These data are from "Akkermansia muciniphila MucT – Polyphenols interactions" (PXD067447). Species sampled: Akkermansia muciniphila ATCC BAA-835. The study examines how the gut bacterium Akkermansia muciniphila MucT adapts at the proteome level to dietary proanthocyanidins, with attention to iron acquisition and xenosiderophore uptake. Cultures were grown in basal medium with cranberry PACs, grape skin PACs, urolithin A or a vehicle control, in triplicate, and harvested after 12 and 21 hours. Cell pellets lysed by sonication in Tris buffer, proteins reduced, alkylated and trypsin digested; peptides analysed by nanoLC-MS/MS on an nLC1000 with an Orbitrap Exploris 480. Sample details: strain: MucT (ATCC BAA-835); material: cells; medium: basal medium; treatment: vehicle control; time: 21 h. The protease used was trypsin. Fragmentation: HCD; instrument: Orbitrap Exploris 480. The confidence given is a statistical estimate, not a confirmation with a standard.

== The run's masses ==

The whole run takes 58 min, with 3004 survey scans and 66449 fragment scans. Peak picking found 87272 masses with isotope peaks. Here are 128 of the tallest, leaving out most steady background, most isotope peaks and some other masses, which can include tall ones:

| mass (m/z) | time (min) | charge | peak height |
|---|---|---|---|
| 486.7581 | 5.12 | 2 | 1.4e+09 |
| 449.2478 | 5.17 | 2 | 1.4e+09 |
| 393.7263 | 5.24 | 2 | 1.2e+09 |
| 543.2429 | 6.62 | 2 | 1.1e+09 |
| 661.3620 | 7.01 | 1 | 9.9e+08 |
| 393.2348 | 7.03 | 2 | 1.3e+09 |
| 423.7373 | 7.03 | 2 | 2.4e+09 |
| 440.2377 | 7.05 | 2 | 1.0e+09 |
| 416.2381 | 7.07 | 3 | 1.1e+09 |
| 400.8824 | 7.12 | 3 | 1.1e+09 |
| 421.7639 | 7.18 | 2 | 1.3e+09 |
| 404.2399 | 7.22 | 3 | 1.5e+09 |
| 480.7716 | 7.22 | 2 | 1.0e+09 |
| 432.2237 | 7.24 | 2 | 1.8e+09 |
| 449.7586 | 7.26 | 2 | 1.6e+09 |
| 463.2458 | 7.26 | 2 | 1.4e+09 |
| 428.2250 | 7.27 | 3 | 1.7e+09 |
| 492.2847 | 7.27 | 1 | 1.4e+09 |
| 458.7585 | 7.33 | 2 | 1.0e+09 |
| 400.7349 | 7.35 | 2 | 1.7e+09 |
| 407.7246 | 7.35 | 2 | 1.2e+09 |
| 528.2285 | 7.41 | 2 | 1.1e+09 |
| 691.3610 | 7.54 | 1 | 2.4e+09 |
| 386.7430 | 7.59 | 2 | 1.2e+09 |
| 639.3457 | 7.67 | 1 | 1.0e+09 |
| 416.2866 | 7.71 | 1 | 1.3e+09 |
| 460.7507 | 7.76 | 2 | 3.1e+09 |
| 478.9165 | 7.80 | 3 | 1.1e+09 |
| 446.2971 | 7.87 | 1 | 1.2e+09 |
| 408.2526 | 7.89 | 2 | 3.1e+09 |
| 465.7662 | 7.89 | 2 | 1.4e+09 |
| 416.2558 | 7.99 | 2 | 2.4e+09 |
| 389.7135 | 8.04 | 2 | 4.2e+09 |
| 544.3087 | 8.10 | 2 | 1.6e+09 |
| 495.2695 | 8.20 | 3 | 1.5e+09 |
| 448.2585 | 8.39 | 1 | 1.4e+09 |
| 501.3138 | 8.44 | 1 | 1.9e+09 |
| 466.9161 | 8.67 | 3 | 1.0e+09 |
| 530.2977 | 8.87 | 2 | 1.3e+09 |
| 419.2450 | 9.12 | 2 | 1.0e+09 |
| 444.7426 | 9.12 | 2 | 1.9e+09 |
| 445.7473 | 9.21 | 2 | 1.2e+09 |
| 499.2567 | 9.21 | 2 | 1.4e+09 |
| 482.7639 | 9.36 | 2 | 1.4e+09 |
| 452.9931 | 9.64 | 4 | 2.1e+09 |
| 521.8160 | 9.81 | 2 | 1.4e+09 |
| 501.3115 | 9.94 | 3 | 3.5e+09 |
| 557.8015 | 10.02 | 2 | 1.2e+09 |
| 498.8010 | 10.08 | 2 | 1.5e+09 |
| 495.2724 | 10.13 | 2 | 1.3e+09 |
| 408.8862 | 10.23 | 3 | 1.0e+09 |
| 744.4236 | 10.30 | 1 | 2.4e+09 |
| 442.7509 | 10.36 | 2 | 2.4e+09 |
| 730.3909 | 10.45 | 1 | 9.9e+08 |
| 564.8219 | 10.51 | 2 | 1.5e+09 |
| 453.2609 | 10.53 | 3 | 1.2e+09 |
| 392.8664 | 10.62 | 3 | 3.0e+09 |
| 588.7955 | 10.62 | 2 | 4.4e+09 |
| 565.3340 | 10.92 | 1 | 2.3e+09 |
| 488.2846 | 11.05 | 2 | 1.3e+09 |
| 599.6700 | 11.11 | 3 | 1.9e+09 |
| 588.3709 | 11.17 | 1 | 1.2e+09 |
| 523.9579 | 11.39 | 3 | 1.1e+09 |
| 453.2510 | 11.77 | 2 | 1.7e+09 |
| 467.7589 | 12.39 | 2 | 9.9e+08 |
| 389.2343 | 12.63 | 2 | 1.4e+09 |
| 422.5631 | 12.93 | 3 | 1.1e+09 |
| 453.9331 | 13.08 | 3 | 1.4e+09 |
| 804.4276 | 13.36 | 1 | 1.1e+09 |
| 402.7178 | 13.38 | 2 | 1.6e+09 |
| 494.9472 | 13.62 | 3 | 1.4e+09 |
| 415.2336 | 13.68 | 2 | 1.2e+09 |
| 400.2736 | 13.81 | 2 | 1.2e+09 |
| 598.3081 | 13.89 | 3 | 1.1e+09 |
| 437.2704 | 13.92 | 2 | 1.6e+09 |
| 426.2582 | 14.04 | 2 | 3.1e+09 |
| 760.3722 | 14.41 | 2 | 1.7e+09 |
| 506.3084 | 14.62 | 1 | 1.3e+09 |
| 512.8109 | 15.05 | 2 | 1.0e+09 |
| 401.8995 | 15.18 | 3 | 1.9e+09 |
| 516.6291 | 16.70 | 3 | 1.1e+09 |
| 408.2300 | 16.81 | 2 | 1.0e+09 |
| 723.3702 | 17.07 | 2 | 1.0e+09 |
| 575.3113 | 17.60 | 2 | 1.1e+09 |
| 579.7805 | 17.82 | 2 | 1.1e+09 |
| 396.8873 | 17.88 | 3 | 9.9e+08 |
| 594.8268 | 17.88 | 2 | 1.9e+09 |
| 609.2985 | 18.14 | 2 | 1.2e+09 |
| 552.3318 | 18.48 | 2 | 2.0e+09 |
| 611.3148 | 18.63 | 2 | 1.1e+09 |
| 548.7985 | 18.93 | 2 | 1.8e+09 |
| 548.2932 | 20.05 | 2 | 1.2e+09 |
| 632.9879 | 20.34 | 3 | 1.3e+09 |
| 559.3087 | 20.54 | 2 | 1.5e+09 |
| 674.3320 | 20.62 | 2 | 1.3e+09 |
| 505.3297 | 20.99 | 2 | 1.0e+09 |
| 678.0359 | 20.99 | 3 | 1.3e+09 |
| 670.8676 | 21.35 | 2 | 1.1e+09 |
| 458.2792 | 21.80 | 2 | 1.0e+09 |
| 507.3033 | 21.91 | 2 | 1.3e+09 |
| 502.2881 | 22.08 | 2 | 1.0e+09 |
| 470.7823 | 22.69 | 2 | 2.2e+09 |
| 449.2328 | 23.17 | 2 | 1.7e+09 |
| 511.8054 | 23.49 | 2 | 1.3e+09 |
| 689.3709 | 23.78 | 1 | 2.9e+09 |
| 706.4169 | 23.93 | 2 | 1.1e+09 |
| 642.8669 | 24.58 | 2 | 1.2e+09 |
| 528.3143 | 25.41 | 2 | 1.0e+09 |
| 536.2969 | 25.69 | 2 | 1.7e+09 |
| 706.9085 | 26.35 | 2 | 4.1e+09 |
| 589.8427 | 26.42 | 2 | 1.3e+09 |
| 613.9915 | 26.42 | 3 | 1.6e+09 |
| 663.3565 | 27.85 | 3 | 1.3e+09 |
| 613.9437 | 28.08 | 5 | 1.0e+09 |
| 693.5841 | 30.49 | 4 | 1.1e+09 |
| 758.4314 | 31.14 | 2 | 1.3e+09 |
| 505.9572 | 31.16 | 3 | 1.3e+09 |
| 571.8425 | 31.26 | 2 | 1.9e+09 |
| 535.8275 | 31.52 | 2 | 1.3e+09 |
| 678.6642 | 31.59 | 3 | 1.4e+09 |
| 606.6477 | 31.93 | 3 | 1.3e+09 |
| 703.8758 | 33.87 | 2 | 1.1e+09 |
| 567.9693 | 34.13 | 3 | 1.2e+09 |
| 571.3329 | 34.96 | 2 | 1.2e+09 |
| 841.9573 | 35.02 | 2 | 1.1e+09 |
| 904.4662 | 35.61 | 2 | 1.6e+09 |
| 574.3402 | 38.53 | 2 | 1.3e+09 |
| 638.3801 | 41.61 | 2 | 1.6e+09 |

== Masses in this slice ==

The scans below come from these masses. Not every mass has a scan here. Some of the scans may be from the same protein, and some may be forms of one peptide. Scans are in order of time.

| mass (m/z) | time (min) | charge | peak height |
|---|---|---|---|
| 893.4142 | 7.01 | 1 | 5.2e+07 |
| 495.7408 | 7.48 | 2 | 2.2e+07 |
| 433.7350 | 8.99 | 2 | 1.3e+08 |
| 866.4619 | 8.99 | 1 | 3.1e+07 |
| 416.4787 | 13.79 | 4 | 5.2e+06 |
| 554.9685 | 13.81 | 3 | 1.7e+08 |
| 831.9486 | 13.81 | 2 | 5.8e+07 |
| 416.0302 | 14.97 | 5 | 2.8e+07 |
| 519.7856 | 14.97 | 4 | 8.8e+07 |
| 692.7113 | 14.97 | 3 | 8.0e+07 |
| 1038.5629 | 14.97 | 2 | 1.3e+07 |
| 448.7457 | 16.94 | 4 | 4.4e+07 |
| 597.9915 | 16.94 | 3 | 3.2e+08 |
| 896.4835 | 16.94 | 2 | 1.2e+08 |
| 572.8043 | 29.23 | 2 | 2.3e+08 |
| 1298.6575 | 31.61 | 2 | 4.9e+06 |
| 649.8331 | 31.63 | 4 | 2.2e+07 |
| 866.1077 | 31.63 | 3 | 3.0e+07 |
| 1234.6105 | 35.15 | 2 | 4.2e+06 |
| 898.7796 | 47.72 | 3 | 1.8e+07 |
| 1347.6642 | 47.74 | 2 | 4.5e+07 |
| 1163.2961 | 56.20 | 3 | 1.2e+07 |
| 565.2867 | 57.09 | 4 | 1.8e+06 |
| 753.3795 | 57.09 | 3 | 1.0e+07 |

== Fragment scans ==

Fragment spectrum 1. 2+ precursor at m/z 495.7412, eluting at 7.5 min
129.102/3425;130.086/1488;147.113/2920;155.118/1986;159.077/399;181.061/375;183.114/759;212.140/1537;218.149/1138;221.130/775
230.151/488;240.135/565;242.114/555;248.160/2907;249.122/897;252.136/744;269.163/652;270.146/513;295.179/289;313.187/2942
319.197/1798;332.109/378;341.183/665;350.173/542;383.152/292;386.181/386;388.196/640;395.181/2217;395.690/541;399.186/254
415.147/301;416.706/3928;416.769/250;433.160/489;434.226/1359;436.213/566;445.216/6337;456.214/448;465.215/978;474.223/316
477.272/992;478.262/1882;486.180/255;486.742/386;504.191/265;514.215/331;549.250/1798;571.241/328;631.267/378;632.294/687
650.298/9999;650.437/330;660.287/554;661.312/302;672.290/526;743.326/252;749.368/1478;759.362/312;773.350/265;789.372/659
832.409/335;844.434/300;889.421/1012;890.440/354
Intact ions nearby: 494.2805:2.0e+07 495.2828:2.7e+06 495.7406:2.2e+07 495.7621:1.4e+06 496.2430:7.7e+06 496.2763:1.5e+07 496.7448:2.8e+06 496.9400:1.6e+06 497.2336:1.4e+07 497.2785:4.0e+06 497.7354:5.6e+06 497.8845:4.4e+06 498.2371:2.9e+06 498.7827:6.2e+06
Suggested sequence: TGT[-18.0106]VTDDTAK
Posterior probability: 85%
Alternative assignments: something else - 15%
From: Large ribosomal subunit protein uL1 (rplA, B2UQY5)
Fragment annotation: y1 +K 147.113; y2 +A 218.149; y3 +T 319.197; y4 +D 434.226; y5 +D 549.250; y6 +T 650.298; y7 +V 749.368; y8 +T[-18.0106] 832.409; y8++ 416.706; y9 +G 889.421; y9++ 445.216; b2 +TG 159.077; b3 +T[-18.0106] 242.114; b4 +V 341.183; b7 +TDD 672.290; y1-H2O 129.102; y1-NH3 130.086; y6-H2O 632.294; y9-H2O++ 436.213; a4 313.187; parent-H2O++ 486.742; int. T[-18.0106]V-CO 155.118; int. T[-18.0106]V 183.114; int. GT[-18.0106]V 240.135; int. TDD 332.109; int. T[-18.0106]VTD 399.186

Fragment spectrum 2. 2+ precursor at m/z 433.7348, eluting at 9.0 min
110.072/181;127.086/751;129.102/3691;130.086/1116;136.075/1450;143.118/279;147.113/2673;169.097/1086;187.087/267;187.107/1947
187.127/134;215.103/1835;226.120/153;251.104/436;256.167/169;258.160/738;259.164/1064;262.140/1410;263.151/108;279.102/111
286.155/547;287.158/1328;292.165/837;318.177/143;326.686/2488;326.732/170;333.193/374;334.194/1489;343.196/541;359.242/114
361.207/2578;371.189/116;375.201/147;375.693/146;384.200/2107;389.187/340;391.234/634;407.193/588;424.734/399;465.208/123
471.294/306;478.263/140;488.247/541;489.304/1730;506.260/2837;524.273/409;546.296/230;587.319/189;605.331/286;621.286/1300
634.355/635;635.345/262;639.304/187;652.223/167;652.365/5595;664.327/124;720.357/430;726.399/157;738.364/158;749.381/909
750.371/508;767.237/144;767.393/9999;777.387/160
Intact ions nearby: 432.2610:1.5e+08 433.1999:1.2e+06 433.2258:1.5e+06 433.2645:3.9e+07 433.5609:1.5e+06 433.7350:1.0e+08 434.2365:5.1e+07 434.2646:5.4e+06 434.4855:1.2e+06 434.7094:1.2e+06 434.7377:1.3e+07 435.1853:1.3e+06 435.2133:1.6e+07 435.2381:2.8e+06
Suggested sequence: VDYKVDK
Posterior probability: 99%
From: Large ribosomal subunit protein uL1 (rplA, B2UQY5)
Fragment annotation: y1 +K 147.113; y2 +D 262.140; y3 +V 361.207; y4 +K 489.304; y5 +Y 652.365; y5++ 326.686; y6 +D 767.393; y6++ 384.200; b2 +VD 215.103; b4 +YK 506.260; b5 +V 605.331; b6 +D 720.357; y1-H2O 129.102; y1-NH3 130.086; y3-H2O 343.196; y4-H2O 471.294; y5-H2O 634.355; y5-NH3 635.345; y5-NH3++ 318.177; y6-H2O 749.381; y6-NH3 750.371; b4-H2O 488.247; b5-H2O 587.319; a2 187.107; a4 478.263; parent-H2O++ 424.734; int. YK 292.165; int. YKV 391.234; int. DYK 407.193; Y immonium 136.075

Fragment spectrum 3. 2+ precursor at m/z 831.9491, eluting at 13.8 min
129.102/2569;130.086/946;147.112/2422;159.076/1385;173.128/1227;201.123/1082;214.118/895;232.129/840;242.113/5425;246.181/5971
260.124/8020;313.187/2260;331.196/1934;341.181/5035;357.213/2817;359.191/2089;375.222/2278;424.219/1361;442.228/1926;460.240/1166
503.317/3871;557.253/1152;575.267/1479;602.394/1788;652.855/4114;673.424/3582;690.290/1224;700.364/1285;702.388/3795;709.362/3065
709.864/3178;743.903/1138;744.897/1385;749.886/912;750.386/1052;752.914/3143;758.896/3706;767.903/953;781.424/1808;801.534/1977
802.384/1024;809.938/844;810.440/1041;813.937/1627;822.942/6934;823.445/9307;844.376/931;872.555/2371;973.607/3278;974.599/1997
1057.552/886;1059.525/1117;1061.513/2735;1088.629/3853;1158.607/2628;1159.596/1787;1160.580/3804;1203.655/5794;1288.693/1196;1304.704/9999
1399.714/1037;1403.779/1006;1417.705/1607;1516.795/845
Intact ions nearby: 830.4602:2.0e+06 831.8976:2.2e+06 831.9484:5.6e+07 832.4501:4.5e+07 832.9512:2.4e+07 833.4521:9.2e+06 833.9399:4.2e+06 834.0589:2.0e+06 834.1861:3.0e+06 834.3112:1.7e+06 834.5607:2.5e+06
Compared with scan 1, this peptide measures about 672.42 Da heavier. Shared peaks include scan 1's b2 and y1. Moved by the same mass, divided by the ion's charge: scan 1's y8++ to 752.914 (y14++ here), y9++ to 781.424 (y15++ here).
Suggested sequence: TGTVTDDTAKAVKEVK
Posterior probability: 99%
From: Large ribosomal subunit protein uL1 (rplA, B2UQY5)
Fragment annotation: y1 +K 147.112; y2 +V 246.181; y3 +E 375.222; y4 +K 503.317; y6 +AV 673.424; y8 +AK 872.555; y9 +T 973.607; y10 +D 1088.629; y11 +D 1203.655; y12 +T 1304.704; y12++ 652.855; y13 +V 1403.779; y13++ 702.388; y14++ +T 752.914; y15++ +G 781.424; b2 +TG 159.076; b3 +T 260.124; b4 +V 359.191; b5 +T 460.240; b6 +D 575.267; b7 +D 690.290; b11 1061.513; b12 +V 1160.580; b14 +KE 1417.705; b14++ 709.362; b15 +V 1516.795; b15++ 758.896; y1-H2O 129.102; y1-NH3 130.086; y3-H2O 357.213; y14-H2O++ 743.903; b3-H2O 242.113; b4-H2O 341.181; b5-H2O 442.228; b6-H2O 557.253; b9-H2O 844.376; b14-H2O 1399.714; b14-H2O++ 700.364; b15-H2O++ 749.886; b15-NH3++ 750.386; a3 232.129; a4 331.196; parent-H2O++ 822.942; parent-NH3++ 823.445; int. TV-CO 173.128; int. TV 201.123; b14++ 13C 709.864

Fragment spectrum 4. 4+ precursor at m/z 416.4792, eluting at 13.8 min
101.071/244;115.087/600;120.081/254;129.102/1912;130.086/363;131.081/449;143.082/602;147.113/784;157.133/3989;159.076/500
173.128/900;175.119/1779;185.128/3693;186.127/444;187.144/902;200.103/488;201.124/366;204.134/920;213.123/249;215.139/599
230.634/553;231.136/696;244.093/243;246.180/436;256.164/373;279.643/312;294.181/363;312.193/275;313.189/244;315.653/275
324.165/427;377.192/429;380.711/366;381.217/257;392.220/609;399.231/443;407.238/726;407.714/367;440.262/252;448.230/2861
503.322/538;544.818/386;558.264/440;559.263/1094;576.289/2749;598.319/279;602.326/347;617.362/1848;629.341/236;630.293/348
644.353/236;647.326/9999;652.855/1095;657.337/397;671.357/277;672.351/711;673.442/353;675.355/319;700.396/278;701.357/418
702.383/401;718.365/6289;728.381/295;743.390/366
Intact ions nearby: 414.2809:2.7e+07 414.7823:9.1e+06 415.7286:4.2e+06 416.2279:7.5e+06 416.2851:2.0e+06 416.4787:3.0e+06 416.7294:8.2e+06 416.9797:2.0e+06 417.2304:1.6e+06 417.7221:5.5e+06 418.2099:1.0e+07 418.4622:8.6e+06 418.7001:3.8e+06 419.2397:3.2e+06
The same neutral mass as scan 3, at another charge and at about the same time. Recurring here: scan 3's b2, y1, y2, y4, y12++ and y13++.
Suggested sequence: TGTVTDDTAKAVKEVK
Posterior probability: 90%
From: Large ribosomal subunit protein uL1 (rplA, B2UQY5)
Fragment annotation: y1 +K 147.113; y2 +V 246.180; y4 +KE 503.322; y10++ 544.818; y11++ +D 602.326; y12++ +T 652.855; y13++ +V 702.383; b2 +TG 159.076; y1-H2O 129.102; y1-NH3 130.086; a2 131.081

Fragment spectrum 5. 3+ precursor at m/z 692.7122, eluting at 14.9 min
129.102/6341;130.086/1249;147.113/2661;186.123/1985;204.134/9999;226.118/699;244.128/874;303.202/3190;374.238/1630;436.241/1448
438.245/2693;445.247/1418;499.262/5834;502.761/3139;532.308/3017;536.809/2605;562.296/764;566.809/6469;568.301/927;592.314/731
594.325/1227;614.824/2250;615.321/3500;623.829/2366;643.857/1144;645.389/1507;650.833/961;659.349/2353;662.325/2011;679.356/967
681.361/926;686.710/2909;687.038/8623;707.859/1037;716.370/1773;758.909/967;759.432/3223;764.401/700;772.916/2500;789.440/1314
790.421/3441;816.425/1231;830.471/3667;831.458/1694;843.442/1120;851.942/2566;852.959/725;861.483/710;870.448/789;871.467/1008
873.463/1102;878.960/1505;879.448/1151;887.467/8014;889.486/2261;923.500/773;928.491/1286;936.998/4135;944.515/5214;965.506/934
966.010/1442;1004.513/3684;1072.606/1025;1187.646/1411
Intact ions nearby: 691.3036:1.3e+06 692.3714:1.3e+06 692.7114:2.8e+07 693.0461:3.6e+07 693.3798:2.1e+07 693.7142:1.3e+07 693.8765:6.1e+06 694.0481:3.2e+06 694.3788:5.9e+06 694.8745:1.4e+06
Suggested sequence: AGRVDYKVDKNANISAAVGK
Posterior probability: 99%
From: Large ribosomal subunit protein uL1 (rplA, B2UQY5)
Fragment annotation: y1 +K 147.113; y2 +G 204.134; y3 +V 303.202; y4 +A 374.238; y6 +SA 532.308; y7 +I 645.389; y8 +N 759.432; y9 +A 830.471; y10 +N 944.515; y11 +K 1072.606; y11++ 536.809; y12 +D 1187.646; y12++ 594.325; y13++ +V 643.857; y15++ +YK 789.440; b5 499.262; b6 +Y 662.325; b7 +K 790.421; b8 +V 889.486; b8++ 445.247; b9 +D 1004.513; b9++ 502.761; b10++ +K 566.809; b11++ +N 623.829; b12++ +A 659.349; b13++ +N 716.370; b14++ +I 772.916; b15++ +S 816.425; b16++ +A 851.942; b17++ +A 887.467; b18++ +V 936.998; b19++ +G 965.506; y1-H2O 129.102; y1-NH3 130.086; y2-H2O 186.123; y18-NH3++ 966.010; b8-H2O++ 436.241; b11-H2O++ 614.824; b11-NH3++ 615.321; b12-NH3++ 650.833; b13-NH3++ 707.859; b14-NH3++ 764.401; b16-NH3++ 843.442; b17-NH3++ 878.960; b18-NH3++ 928.491; parent-H2O+++ 686.710; parent-NH3+++ 687.038; int. DK 244.128

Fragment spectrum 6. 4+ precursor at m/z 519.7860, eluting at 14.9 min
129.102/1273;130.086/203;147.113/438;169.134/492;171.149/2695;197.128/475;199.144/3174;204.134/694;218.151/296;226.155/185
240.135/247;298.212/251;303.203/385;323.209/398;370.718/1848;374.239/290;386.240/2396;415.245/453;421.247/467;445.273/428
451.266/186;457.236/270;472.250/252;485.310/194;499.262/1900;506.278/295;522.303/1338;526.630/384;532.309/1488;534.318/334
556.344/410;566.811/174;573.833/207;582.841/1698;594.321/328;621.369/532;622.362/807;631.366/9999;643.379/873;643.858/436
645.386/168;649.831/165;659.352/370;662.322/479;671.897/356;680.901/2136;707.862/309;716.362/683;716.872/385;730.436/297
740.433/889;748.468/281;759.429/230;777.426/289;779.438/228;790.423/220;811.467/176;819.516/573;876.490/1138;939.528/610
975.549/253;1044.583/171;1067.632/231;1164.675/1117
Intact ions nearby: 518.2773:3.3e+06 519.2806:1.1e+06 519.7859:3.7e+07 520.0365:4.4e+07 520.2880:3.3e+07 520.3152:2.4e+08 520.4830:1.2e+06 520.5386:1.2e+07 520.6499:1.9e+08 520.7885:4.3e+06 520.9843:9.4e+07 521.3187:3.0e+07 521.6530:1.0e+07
The same neutral mass as scan 5, at another charge and at about the same time. The peaks in common include that scan's y2, y3, y4, y6, y7, y8, y12++ and y13++.
Suggested sequence: AGRVDYKVDKNANISAAVGK
Posterior probability: 99%
From: Large ribosomal subunit protein uL1 (rplA, B2UQY5)
Fragment annotation: y1 +K 147.113; y2 +G 204.134; y3 +V 303.203; y4 +A 374.239; y5 +A 445.273; y6 +S 532.309; y7 +I 645.386; y8 +N 759.429; y12++ 594.321; y13++ +V 643.858; y15+++ +YK 526.630; b5 499.262; b6 +Y 662.322; b7 +K 790.423; b10++ +VDK 566.811; b12++ +NA 659.352; b13++ +N 716.362; y1-H2O 129.102; y1-NH3 130.086; b13-NH3++ 707.862
Probably mixed in: VVVPPKGAAPSAVPAAK (3+), giving b2 199.144; y2 218.151; b3 298.212; y4 386.240; y5 485.310; y6 556.344; y7 643.379; y8 740.433; b8 748.468; y9 811.467; y11 939.528; y13 1164.675

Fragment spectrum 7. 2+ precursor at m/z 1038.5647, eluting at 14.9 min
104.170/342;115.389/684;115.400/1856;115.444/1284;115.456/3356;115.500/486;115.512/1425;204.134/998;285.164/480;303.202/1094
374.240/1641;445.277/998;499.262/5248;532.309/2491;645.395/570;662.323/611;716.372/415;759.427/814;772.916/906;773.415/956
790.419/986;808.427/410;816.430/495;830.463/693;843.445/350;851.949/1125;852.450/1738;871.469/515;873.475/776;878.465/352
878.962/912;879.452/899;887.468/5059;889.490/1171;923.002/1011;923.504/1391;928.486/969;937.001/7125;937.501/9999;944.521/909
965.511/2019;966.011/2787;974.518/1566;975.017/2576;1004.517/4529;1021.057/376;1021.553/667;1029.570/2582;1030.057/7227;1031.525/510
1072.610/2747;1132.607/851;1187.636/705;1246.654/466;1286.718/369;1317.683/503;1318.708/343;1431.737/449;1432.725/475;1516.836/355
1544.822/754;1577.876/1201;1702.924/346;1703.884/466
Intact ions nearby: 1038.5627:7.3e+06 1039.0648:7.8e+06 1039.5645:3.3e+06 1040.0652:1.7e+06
Same neutral mass as scan 6, at another charge and at about the same time. The peaks in common include that scan's b13++, y2, y3, y4, y5, y6, y7 and y8.
Suggested sequence: AGRVDYKVDKNANISAAVGK
Posterior probability: 99%
From: Large ribosomal subunit protein uL1 (rplA, B2UQY5)
Fragment annotation: y2 +GK 204.134; y3 +V 303.202; y4 +A 374.240; y5 +A 445.277; y6 +S 532.309; y7 +I 645.395; y8 +N 759.427; y9 +A 830.463; y10 +N 944.521; y11 +K 1072.610; y12 +D 1187.636; y13 +V 1286.718; y15 +YK 1577.876; b3 +AGR 285.164; b5 +VD 499.262; b6 +Y 662.323; b7 +K 790.419; b8 +V 889.490; b9 +D 1004.517; b10 +K 1132.607; b11 +N 1246.654; b12 +A 1317.683; b13 +N 1431.737; b13++ 716.372; b14 +I 1544.822; b14++ 772.916; b15++ +S 816.430; b16++ +A 851.949; b17++ +A 887.468; b18++ +V 937.001; b19++ +G 965.511; y18-NH3++ 966.011; b8-H2O 871.469; b16-NH3++ 843.445; b17-H2O++ 878.465; b17-NH3++ 878.962; b18-NH3++ 928.486; parent-H2O++ 1029.570; parent-NH3++ 1030.057; b14++ 13C 773.415; b16++ 13C 852.450; b18++ 13C 937.501

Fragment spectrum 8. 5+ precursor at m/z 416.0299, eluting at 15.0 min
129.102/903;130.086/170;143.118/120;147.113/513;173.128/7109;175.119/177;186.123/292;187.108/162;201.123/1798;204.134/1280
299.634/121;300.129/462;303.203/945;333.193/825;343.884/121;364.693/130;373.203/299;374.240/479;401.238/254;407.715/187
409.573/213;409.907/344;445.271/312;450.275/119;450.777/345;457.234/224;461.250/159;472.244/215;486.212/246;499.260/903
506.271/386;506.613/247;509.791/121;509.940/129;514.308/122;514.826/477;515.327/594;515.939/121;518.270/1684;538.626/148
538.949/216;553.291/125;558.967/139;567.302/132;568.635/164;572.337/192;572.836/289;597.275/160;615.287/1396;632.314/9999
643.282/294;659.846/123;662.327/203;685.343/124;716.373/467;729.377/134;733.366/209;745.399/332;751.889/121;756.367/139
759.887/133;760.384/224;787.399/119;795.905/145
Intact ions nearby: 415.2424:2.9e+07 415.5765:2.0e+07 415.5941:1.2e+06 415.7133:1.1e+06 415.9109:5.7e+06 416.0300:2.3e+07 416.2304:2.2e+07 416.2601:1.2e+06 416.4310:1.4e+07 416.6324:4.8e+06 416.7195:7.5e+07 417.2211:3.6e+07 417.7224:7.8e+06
The same neutral mass as scan 5, at another charge and at about the same time. The peaks in common include scan 5's b5, b6, b13++, y1, y2, y3 and y4.
Suggested sequence: AGRVDYKVDKNANISAAVGK
Posterior probability: 90%
From: Large ribosomal subunit protein uL1 (rplA, B2UQY5)
Fragment annotation: y1 +K 147.113; y2 +G 204.134; y3 +V 303.203; y4 +A 374.240; y5 +A 445.271; b5 499.260; b6 +Y 662.327; b13++ 716.373; y1-H2O 129.102; y1-NH3 130.086; y2-H2O 186.123; y2-NH3 187.108
Probably mixed in: SLNGQWK (2+), giving b2 201.123; y2 333.193; y3 461.250; y4 518.270; y5 632.314; y6 745.399

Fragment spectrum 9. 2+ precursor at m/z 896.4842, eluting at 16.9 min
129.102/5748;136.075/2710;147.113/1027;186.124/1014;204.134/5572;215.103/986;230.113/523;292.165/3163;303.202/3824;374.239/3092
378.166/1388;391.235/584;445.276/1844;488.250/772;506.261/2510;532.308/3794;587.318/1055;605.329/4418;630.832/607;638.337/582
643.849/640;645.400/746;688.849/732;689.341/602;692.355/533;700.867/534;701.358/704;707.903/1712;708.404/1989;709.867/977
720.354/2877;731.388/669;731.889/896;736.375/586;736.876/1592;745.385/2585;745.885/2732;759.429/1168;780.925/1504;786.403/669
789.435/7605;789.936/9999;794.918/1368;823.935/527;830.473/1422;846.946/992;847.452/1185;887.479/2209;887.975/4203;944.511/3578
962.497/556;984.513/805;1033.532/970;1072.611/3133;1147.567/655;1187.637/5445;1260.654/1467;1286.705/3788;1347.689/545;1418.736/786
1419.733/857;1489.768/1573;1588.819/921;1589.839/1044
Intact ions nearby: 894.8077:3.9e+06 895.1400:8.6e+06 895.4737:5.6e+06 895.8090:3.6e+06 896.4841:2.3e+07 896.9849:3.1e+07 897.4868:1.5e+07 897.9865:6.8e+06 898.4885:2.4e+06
Compared with scan 8, this peptide measures about 284.16 Da lighter. The peaks in common include that scan's y1, y2, y3, y4 and y5. Moved by the same mass: that scan's b5 to 215.103 (b2 here), b6 to 378.166 (b3 here).
Suggested sequence: VDYKVDKNANISAAVGK
Posterior probability: 99%
From: Large ribosomal subunit protein uL1 (rplA, B2UQY5)
Fragment annotation: y1 +K 147.113; y2 +G 204.134; y3 +V 303.202; y4 +A 374.239; y5 +A 445.276; y6 +S 532.308; y8 +NI 759.429; y9 +A 830.473; y10 +N 944.511; y11 +K 1072.611; y12 +D 1187.637; y13 +V 1286.705; y14++ +K 707.903; y15++ +Y 789.435; y16++ +D 846.946; b2 +VD 215.103; b3 +Y 378.166; b4 +K 506.261; b5 +V 605.329; b6 +D 720.354; b8 +KN 962.497; b9 +A 1033.532; b10 +N 1147.567; b11 +I 1260.654; b11++ 630.832; b12 +S 1347.689; b13 +A 1418.736; b13++ 709.867; b14 +A 1489.768; b14++ 745.385; b15 +V 1588.819; b15++ 794.918; y1-H2O 129.102; y2-H2O 186.124; y15-NH3++ 780.925; b4-H2O 488.250; b5-H2O 587.318; b13-H2O++ 700.867; b13-NH3++ 701.358; b14-H2O++ 736.375; b14-NH3++ 736.876; b15-NH3++ 786.403; parent-H2O++ 887.479; parent-NH3++ 887.975; int. SAA 230.113; int. YK 292.165; int. YKV 391.235; Y immonium 136.075; y14++ 13C 708.404; b14++ 13C 745.885; y15++ 13C 789.936; y16++ 13C 847.452; b13 13C 1419.733

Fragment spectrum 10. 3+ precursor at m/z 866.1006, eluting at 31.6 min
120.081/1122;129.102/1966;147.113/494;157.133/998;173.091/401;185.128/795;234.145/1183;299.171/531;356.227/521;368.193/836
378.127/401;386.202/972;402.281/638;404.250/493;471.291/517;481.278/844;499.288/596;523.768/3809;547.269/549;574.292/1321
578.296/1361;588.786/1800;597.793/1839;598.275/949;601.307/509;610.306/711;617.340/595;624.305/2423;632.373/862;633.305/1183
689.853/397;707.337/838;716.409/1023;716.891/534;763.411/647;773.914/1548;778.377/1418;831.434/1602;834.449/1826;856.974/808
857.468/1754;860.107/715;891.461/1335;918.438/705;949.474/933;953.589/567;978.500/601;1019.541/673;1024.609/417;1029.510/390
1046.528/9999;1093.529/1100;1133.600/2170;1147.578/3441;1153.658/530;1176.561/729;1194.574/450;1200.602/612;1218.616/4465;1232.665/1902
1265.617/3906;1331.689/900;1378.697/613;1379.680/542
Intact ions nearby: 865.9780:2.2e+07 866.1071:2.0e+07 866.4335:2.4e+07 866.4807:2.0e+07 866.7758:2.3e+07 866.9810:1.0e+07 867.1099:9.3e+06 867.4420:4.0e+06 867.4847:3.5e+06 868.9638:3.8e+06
Suggested sequence: KVQGGFVDFDTAIATPDAMTEVRK
Posterior probability: 90%
From: Large ribosomal subunit protein uL1 (rplA, B2UQY5)
Fragment annotation: y1 +K 147.113; y3 +VR 402.281; y5 +TE 632.373; y6 +M 763.411; y7 +A 834.449; y8 +D 949.474; y9 +P 1046.528; y9++ 523.768; y10 +T 1147.578; y10++ 574.292; y11 +A 1218.616; y12 +I 1331.689; b3 +KVQ 356.227; b6 +GGF 617.340; b7 +V 716.409; b8 +D 831.434; b9 +F 978.500; b10 +D 1093.529; b10++ 547.269; b11 +T 1194.574; b11++ 597.793; b12 +A 1265.617; b12++ 633.305; b13 +I 1378.697; b13++ 689.853; y1-H2O 129.102; y9-NH3 1029.510; y11-H2O 1200.602; b11-H2O 1176.561; b11-H2O++ 588.786; b12-H2O++ 624.305; parent-H2O+++ 860.107; int. AI-CO 157.133; int. TA 173.091; int. AI 185.128; int. DFD 378.127; F immonium 120.081

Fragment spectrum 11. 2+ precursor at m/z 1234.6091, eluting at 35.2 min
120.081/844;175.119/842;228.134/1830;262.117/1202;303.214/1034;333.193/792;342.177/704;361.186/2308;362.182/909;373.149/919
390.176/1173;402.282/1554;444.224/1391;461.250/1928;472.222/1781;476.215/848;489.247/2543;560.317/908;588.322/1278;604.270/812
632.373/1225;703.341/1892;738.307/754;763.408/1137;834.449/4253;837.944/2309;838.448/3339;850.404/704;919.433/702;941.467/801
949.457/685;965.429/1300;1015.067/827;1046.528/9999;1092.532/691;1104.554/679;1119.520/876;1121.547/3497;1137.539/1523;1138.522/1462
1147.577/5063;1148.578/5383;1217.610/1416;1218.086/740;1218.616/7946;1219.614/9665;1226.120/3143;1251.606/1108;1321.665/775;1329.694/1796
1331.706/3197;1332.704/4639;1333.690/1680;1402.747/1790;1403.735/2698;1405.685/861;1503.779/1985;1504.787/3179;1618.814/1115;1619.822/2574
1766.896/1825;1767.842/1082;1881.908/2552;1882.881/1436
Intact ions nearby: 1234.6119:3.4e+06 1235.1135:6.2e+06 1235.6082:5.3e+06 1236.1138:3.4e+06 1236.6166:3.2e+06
Compared with scan 10, this peptide measures about 128.08 Da lighter. Shared peaks include scan 10's y3, y5, y6, y7, y9, y10, y11 and y12. Moved by the same mass: scan 10's b7 to 588.322 (b6 here), b8 to 703.341 (b7 here), b9 to 850.404 (b8 here).
Suggested sequence: VQGGFVDFDTAIATPDAMTEVRK
Posterior probability: 99%
From: Large ribosomal subunit protein uL1 (rplA, B2UQY5)
Fragment annotation: y2 +RK 303.214; y3 +V 402.282; y5 +TE 632.373; y6 +M 763.408; y7 +A 834.449; y9 +PD 1046.528; y10 +T 1147.577; y11 +A 1218.616; y12 +I 1331.706; y13 +A 1402.747; y14 +T 1503.779; y15 +D 1618.814; y20++ 1092.532; b2 +VQ 228.134; b4 +GG 342.177; b5 +F 489.247; b6 +V 588.322; b7 +D 703.341; b8 +F 850.404; b9 +D 965.429; b5-NH3 472.222; b11-H2O 1119.520; a5 461.250; a6 560.317; int. GGF 262.117; int. GGFV 361.186; int. QGGF 390.176; F immonium 120.081; y10 13C 1148.578; y11 13C 1219.614; y12 13C 1332.704; y14 13C 1504.787

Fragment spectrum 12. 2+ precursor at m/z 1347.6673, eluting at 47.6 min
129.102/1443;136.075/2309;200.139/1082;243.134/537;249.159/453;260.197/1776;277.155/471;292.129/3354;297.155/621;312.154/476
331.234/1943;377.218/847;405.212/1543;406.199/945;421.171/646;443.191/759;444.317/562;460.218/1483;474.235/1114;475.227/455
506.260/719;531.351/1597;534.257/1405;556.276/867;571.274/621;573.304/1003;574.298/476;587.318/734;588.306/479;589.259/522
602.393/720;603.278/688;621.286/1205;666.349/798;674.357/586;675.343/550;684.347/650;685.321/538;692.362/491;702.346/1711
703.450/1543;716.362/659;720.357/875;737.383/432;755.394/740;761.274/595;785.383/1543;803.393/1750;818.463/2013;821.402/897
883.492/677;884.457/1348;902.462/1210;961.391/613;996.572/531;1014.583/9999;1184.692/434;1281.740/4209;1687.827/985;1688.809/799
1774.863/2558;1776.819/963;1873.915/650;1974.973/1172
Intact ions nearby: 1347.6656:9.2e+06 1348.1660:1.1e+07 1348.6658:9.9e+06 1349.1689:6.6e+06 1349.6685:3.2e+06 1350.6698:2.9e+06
Suggested sequence: GAYIESVTVS[-18.0106]CAM[+15.9949]CPGLPVDTASIAKL
Posterior probability: 65%
Alternative assignments: GAYIESVT[-18.0106]VSCAM[+15.9949]CPGLPVDTASIAKL - 10%; something else - 25%
Same sequence; the site is what is uncertain.
From: Large ribosomal subunit protein uL1 (rplA, B2UQY5), if the peptide is right
Fragment annotation, assuming the first: y2 +KL 260.197; y3 +A 331.234; y4 +I 444.317; y5 +S 531.351; y6 +A 602.393; y8 +DT 818.463; y10 +PV 1014.583; y12 +GL 1184.692; y13 +P 1281.740; y18 1774.863; y19 +V 1873.915; y20 +T 1974.973; b3 +GAY 292.129; b4 +I 405.212; b5 +E 534.257; b6 +S 621.286; b7 +V 720.357; b8 +T 821.402; y10-H2O 996.572; y17-H2O 1687.827; y17-NH3 1688.809; b6-H2O 603.278; b7-H2O 702.346; b8-H2O 803.393; b9-H2O 902.462; a4 377.218; a5 506.260; a7 692.362; int. AK 200.139; int. IE 243.134; int. YI-CO 249.159; int. YI 277.155; int. PVD 312.154; int. YIE 406.199; int. PVDTAS 571.274; Y immonium 136.075

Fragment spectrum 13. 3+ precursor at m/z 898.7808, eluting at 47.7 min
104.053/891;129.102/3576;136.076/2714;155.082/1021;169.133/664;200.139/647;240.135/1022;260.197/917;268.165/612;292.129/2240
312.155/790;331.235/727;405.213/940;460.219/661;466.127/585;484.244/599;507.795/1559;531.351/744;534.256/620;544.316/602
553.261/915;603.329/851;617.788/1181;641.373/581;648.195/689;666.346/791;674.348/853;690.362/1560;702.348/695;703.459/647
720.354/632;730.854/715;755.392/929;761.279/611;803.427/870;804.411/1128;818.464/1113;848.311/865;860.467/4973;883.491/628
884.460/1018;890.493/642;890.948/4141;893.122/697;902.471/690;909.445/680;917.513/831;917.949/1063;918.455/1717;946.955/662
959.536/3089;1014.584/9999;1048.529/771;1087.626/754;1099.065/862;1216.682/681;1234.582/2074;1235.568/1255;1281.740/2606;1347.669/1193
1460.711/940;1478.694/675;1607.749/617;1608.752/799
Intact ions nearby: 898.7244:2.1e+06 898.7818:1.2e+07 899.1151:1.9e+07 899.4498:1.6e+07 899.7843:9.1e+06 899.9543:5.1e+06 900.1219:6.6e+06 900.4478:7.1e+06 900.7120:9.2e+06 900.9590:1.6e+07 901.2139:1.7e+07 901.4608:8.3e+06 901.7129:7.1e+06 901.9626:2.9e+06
Suggested sequence: GAYIESVT[-18.0106]VSCAM[+15.9949]CPGLPVDTASIAKL
Posterior probability: 30%
Alternative assignments: something else - 70%
From: Large ribosomal subunit protein uL1 (rplA, B2UQY5), if the peptide is right
Fragment annotation: y2 +KL 260.197; y3 +A 331.235; y5 +SI 531.351; y8 +DTA 818.464; y10 +PV 1014.584; y10++ 507.795; y13 +PGL 1281.740; y13++ 641.373; b3 +GAY 292.129; b4 +I 405.213; b5 +E 534.256; b7 +SV 720.354; b9 +T[-18.0106]V 902.471; b7-H2O 702.348; parent++ 1347.669; int. PGL 268.165; int. PVD 312.155; int. PVDTA 484.244; M immonium 104.053; Y immonium 136.076

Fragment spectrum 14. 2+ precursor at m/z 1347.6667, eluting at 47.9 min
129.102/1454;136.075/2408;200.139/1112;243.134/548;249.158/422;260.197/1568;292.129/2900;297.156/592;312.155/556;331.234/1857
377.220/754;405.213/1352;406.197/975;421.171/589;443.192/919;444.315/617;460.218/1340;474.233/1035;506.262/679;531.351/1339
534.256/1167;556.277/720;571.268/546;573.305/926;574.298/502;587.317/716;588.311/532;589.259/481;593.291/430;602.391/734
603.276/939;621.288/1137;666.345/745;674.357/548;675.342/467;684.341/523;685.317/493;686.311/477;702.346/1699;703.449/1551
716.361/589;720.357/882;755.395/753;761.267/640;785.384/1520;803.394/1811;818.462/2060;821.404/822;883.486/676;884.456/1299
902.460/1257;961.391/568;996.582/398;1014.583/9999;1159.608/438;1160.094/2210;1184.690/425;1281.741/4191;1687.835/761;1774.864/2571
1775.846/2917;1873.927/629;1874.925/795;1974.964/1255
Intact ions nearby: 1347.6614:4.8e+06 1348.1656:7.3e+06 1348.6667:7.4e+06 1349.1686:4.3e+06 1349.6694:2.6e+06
Suggested sequence: GAYIESVTVS[-18.0106]CAM[+15.9949]CPGLPVDTASIAKL
Posterior probability: 60%
Alternative assignments: GAYIESVT[-18.0106]VSCAM[+15.9949]CPGLPVDTASIAKL - 15%; something else - 25%
Same sequence; the site is what is uncertain.
From: Large ribosomal subunit protein uL1 (rplA, B2UQY5), if the peptide is right
Fragment annotation, assuming the first: y2 +KL 260.197; y3 +A 331.234; y4 +I 444.315; y5 +S 531.351; y6 +A 602.391; y8 +DT 818.462; y10 +PV 1014.583; y12 +GL 1184.690; y13 +P 1281.741; y18 1774.864; y19 +V 1873.927; y20 +T 1974.964; b3 +GAY 292.129; b4 +I 405.213; b5 +E 534.256; b6 +S 621.288; b7 +V 720.357; b8 +T 821.404; y17-H2O 1687.835; b6-H2O 603.276; b7-H2O 702.346; b8-H2O 803.394; b9-H2O 902.460; a4 377.220; a5 506.262; a6 593.291; int. AK 200.139; int. IE 243.134; int. PVD 312.155; int. YIE 406.197; int. PVDTAS 571.268; Y immonium 136.075; y19 13C 1874.925

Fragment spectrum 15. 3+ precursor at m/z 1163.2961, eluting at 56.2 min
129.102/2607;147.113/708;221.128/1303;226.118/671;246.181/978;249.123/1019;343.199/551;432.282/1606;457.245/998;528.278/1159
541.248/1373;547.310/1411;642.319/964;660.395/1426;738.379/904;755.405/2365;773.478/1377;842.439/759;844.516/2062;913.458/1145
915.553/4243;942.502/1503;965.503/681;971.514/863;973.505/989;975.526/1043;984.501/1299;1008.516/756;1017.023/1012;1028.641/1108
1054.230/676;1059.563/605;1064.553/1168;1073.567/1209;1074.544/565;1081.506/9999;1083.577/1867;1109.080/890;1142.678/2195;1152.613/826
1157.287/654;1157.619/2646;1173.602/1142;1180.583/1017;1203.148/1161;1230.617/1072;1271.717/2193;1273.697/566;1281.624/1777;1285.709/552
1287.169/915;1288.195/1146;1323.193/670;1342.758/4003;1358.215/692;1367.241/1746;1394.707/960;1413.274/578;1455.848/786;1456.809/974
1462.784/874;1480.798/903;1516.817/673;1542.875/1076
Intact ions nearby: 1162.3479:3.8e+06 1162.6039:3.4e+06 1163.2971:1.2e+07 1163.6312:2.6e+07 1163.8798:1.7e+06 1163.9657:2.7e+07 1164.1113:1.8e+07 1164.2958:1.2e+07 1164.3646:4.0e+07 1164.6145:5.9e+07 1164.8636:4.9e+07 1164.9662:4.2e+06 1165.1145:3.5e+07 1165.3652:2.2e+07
Suggested sequence: VDKNANISAAVGKLSFSNESIAENIAALIDSVVK
Posterior probability: 99%
From: Large ribosomal subunit protein uL1 (rplA, B2UQY5)
Fragment annotation: y1 +K 147.113; y2 +V 246.181; y4 +SV 432.282; y5 +D 547.310; y6 +I 660.395; y7 +L 773.478; y8 +A 844.516; y9 +A 915.553; y10 +I 1028.641; y11 +N 1142.678; y12 +E 1271.717; y13 +A 1342.758; y14 +I 1455.848; y15 +S 1542.875; y23++ 1203.148; y25++ +AV 1288.195; y27++ +SA 1367.241; y29++ +NI 1480.798; b3 +VDK 343.199; b4 +N 457.245; b5 +A 528.278; b6 +N 642.319; b7 +I 755.405; b8 +S 842.439; b10 +AA 984.501; b11 +V 1083.577; b19++ 973.505; b20++ +S 1017.023; b21++ +I 1073.567; b22++ +A 1109.080; b23++ +E 1173.602; b24++ +N 1230.617; b25++ +I 1287.169; b27++ +AA 1358.215; y1-H2O 129.102; b7-NH3 738.379; b20-NH3++ 1008.516; b21-H2O++ 1064.553; b29-NH3++ 1462.784; parent-H2O+++ 1157.287; parent-NH3+++ 1157.619

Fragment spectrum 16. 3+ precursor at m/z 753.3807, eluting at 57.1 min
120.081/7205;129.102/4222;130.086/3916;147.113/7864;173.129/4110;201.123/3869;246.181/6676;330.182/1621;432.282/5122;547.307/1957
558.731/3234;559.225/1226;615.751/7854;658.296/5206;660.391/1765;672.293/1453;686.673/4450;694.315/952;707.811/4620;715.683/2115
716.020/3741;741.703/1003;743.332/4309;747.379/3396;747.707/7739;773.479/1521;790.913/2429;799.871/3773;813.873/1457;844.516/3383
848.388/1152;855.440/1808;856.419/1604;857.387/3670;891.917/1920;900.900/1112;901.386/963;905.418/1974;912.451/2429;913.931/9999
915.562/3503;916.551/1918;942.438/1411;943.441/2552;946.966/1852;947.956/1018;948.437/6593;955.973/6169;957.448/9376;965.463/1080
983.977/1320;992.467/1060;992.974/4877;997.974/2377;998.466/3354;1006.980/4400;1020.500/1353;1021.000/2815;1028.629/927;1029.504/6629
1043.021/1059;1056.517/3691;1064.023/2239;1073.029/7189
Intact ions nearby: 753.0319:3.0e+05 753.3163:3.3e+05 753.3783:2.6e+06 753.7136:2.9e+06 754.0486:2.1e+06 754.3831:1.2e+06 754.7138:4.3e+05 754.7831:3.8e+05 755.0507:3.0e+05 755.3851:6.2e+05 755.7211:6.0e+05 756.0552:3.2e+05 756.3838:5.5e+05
Against scan 15, this peptide measures about 1229.75 Da lighter. The peaks in common include that scan's y2, y4, y5, y6, y7, y8, y9 and y10.
Suggested sequence: LSFSNESIAENIAALIDSVVK plus a calcium ion in place of two protons (+37.947 Da), site not determined
Posterior probability: 90%
From: Large ribosomal subunit protein uL1 (rplA, B2UQY5)
Fragment annotation: y1 +K 147.113; y2 +V 246.181; y3++ +V 173.129; y4 +S 432.282; y5 +D 547.307; y6 +I 660.391; y7 +L 773.479; y8 +A 844.516; y9 +A 915.562; y10 +I 1028.629; y15++ 790.913; y16++ +E 855.440; y17++ +N 912.451; y18++ +S 955.973; y19++ +F 1029.504; y19+++ 686.673; y20++ +S 1073.029; y20+++ 715.683; b2 +LS 201.123; y1-H2O 129.102; y1-NH3 130.086; y18-H2O++ 946.966; y19-H2O++ 1020.500; y19-NH3++ 1021.000; y20-H2O++ 1064.023; b3-H2O 330.182; parent-H2O+++ 747.379; parent-NH3+++ 747.707; F immonium 120.081; y20+++ 13C 716.020

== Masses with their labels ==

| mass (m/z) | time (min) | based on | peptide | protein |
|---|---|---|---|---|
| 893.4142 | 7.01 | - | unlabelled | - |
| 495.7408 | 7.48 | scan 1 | TGT[-18.0106]VTDDTAK | rplA |
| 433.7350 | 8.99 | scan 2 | VDYKVDK | rplA |
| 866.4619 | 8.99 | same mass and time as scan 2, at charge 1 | VDYKVDK | rplA |
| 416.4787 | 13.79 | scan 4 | TGTVTDDTAKAVKEVK | rplA |
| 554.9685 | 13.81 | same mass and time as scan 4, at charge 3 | TGTVTDDTAKAVKEVK | rplA |
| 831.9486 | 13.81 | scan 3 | TGTVTDDTAKAVKEVK | rplA |
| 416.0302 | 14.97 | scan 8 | AGRVDYKVDKNANISAAVGK | rplA |
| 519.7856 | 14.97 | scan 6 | AGRVDYKVDKNANISAAVGK | rplA |
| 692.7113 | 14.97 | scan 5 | AGRVDYKVDKNANISAAVGK | rplA |
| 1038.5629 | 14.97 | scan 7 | AGRVDYKVDKNANISAAVGK | rplA |
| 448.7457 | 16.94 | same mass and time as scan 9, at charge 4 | VDYKVDKNANISAAVGK | rplA |
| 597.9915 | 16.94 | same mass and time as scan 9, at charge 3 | VDYKVDKNANISAAVGK | rplA |
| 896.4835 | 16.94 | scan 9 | VDYKVDKNANISAAVGK | rplA |
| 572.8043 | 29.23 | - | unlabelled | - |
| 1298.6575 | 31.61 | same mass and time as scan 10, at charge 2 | KVQGGFVDFDTAIATPDAMTEVRK | rplA |
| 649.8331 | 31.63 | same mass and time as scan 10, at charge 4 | KVQGGFVDFDTAIATPDAMTEVRK | rplA |
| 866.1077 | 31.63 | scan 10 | KVQGGFVDFDTAIATPDAMTEVRK | rplA |
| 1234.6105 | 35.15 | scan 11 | VQGGFVDFDTAIATPDAMTEVRK | rplA |
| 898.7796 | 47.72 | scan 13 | GAYIESVT[-18.0106]VSCAM[+15.9949]CPGLPVDTASIAKL (only a guess) | rplA, if the peptide is right |
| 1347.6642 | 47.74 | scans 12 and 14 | GAYIESVTVS[-18.0106]CAM[+15.9949]CPGLPVDTASIAKL (uncertain) | rplA, if the peptide is right |
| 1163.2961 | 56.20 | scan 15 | VDKNANISAAVGKLSFSNESIAENIAALIDSVVK | rplA |
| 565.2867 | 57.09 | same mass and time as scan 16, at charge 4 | LSFSNESIAENIAALIDSVVK with a calcium ion in place of two protons (+37.947 Da) (unlocalised) | rplA |
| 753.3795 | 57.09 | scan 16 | LSFSNESIAENIAALIDSVVK, carrying a calcium ion in place of two protons (+37.947 Da) at an undetermined site | rplA |

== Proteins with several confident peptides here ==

- Scans 1, 2, 3, 4, 5, 6, 7, 8, 9, 10, 11, 15 and 16: 9 peptides of Large ribosomal subunit protein uL1 (rplA, B2UQY5). These scans cover residues 104-127 and 143-199 of its 233 residues. Scans 12, 13 and 14 may belong here too.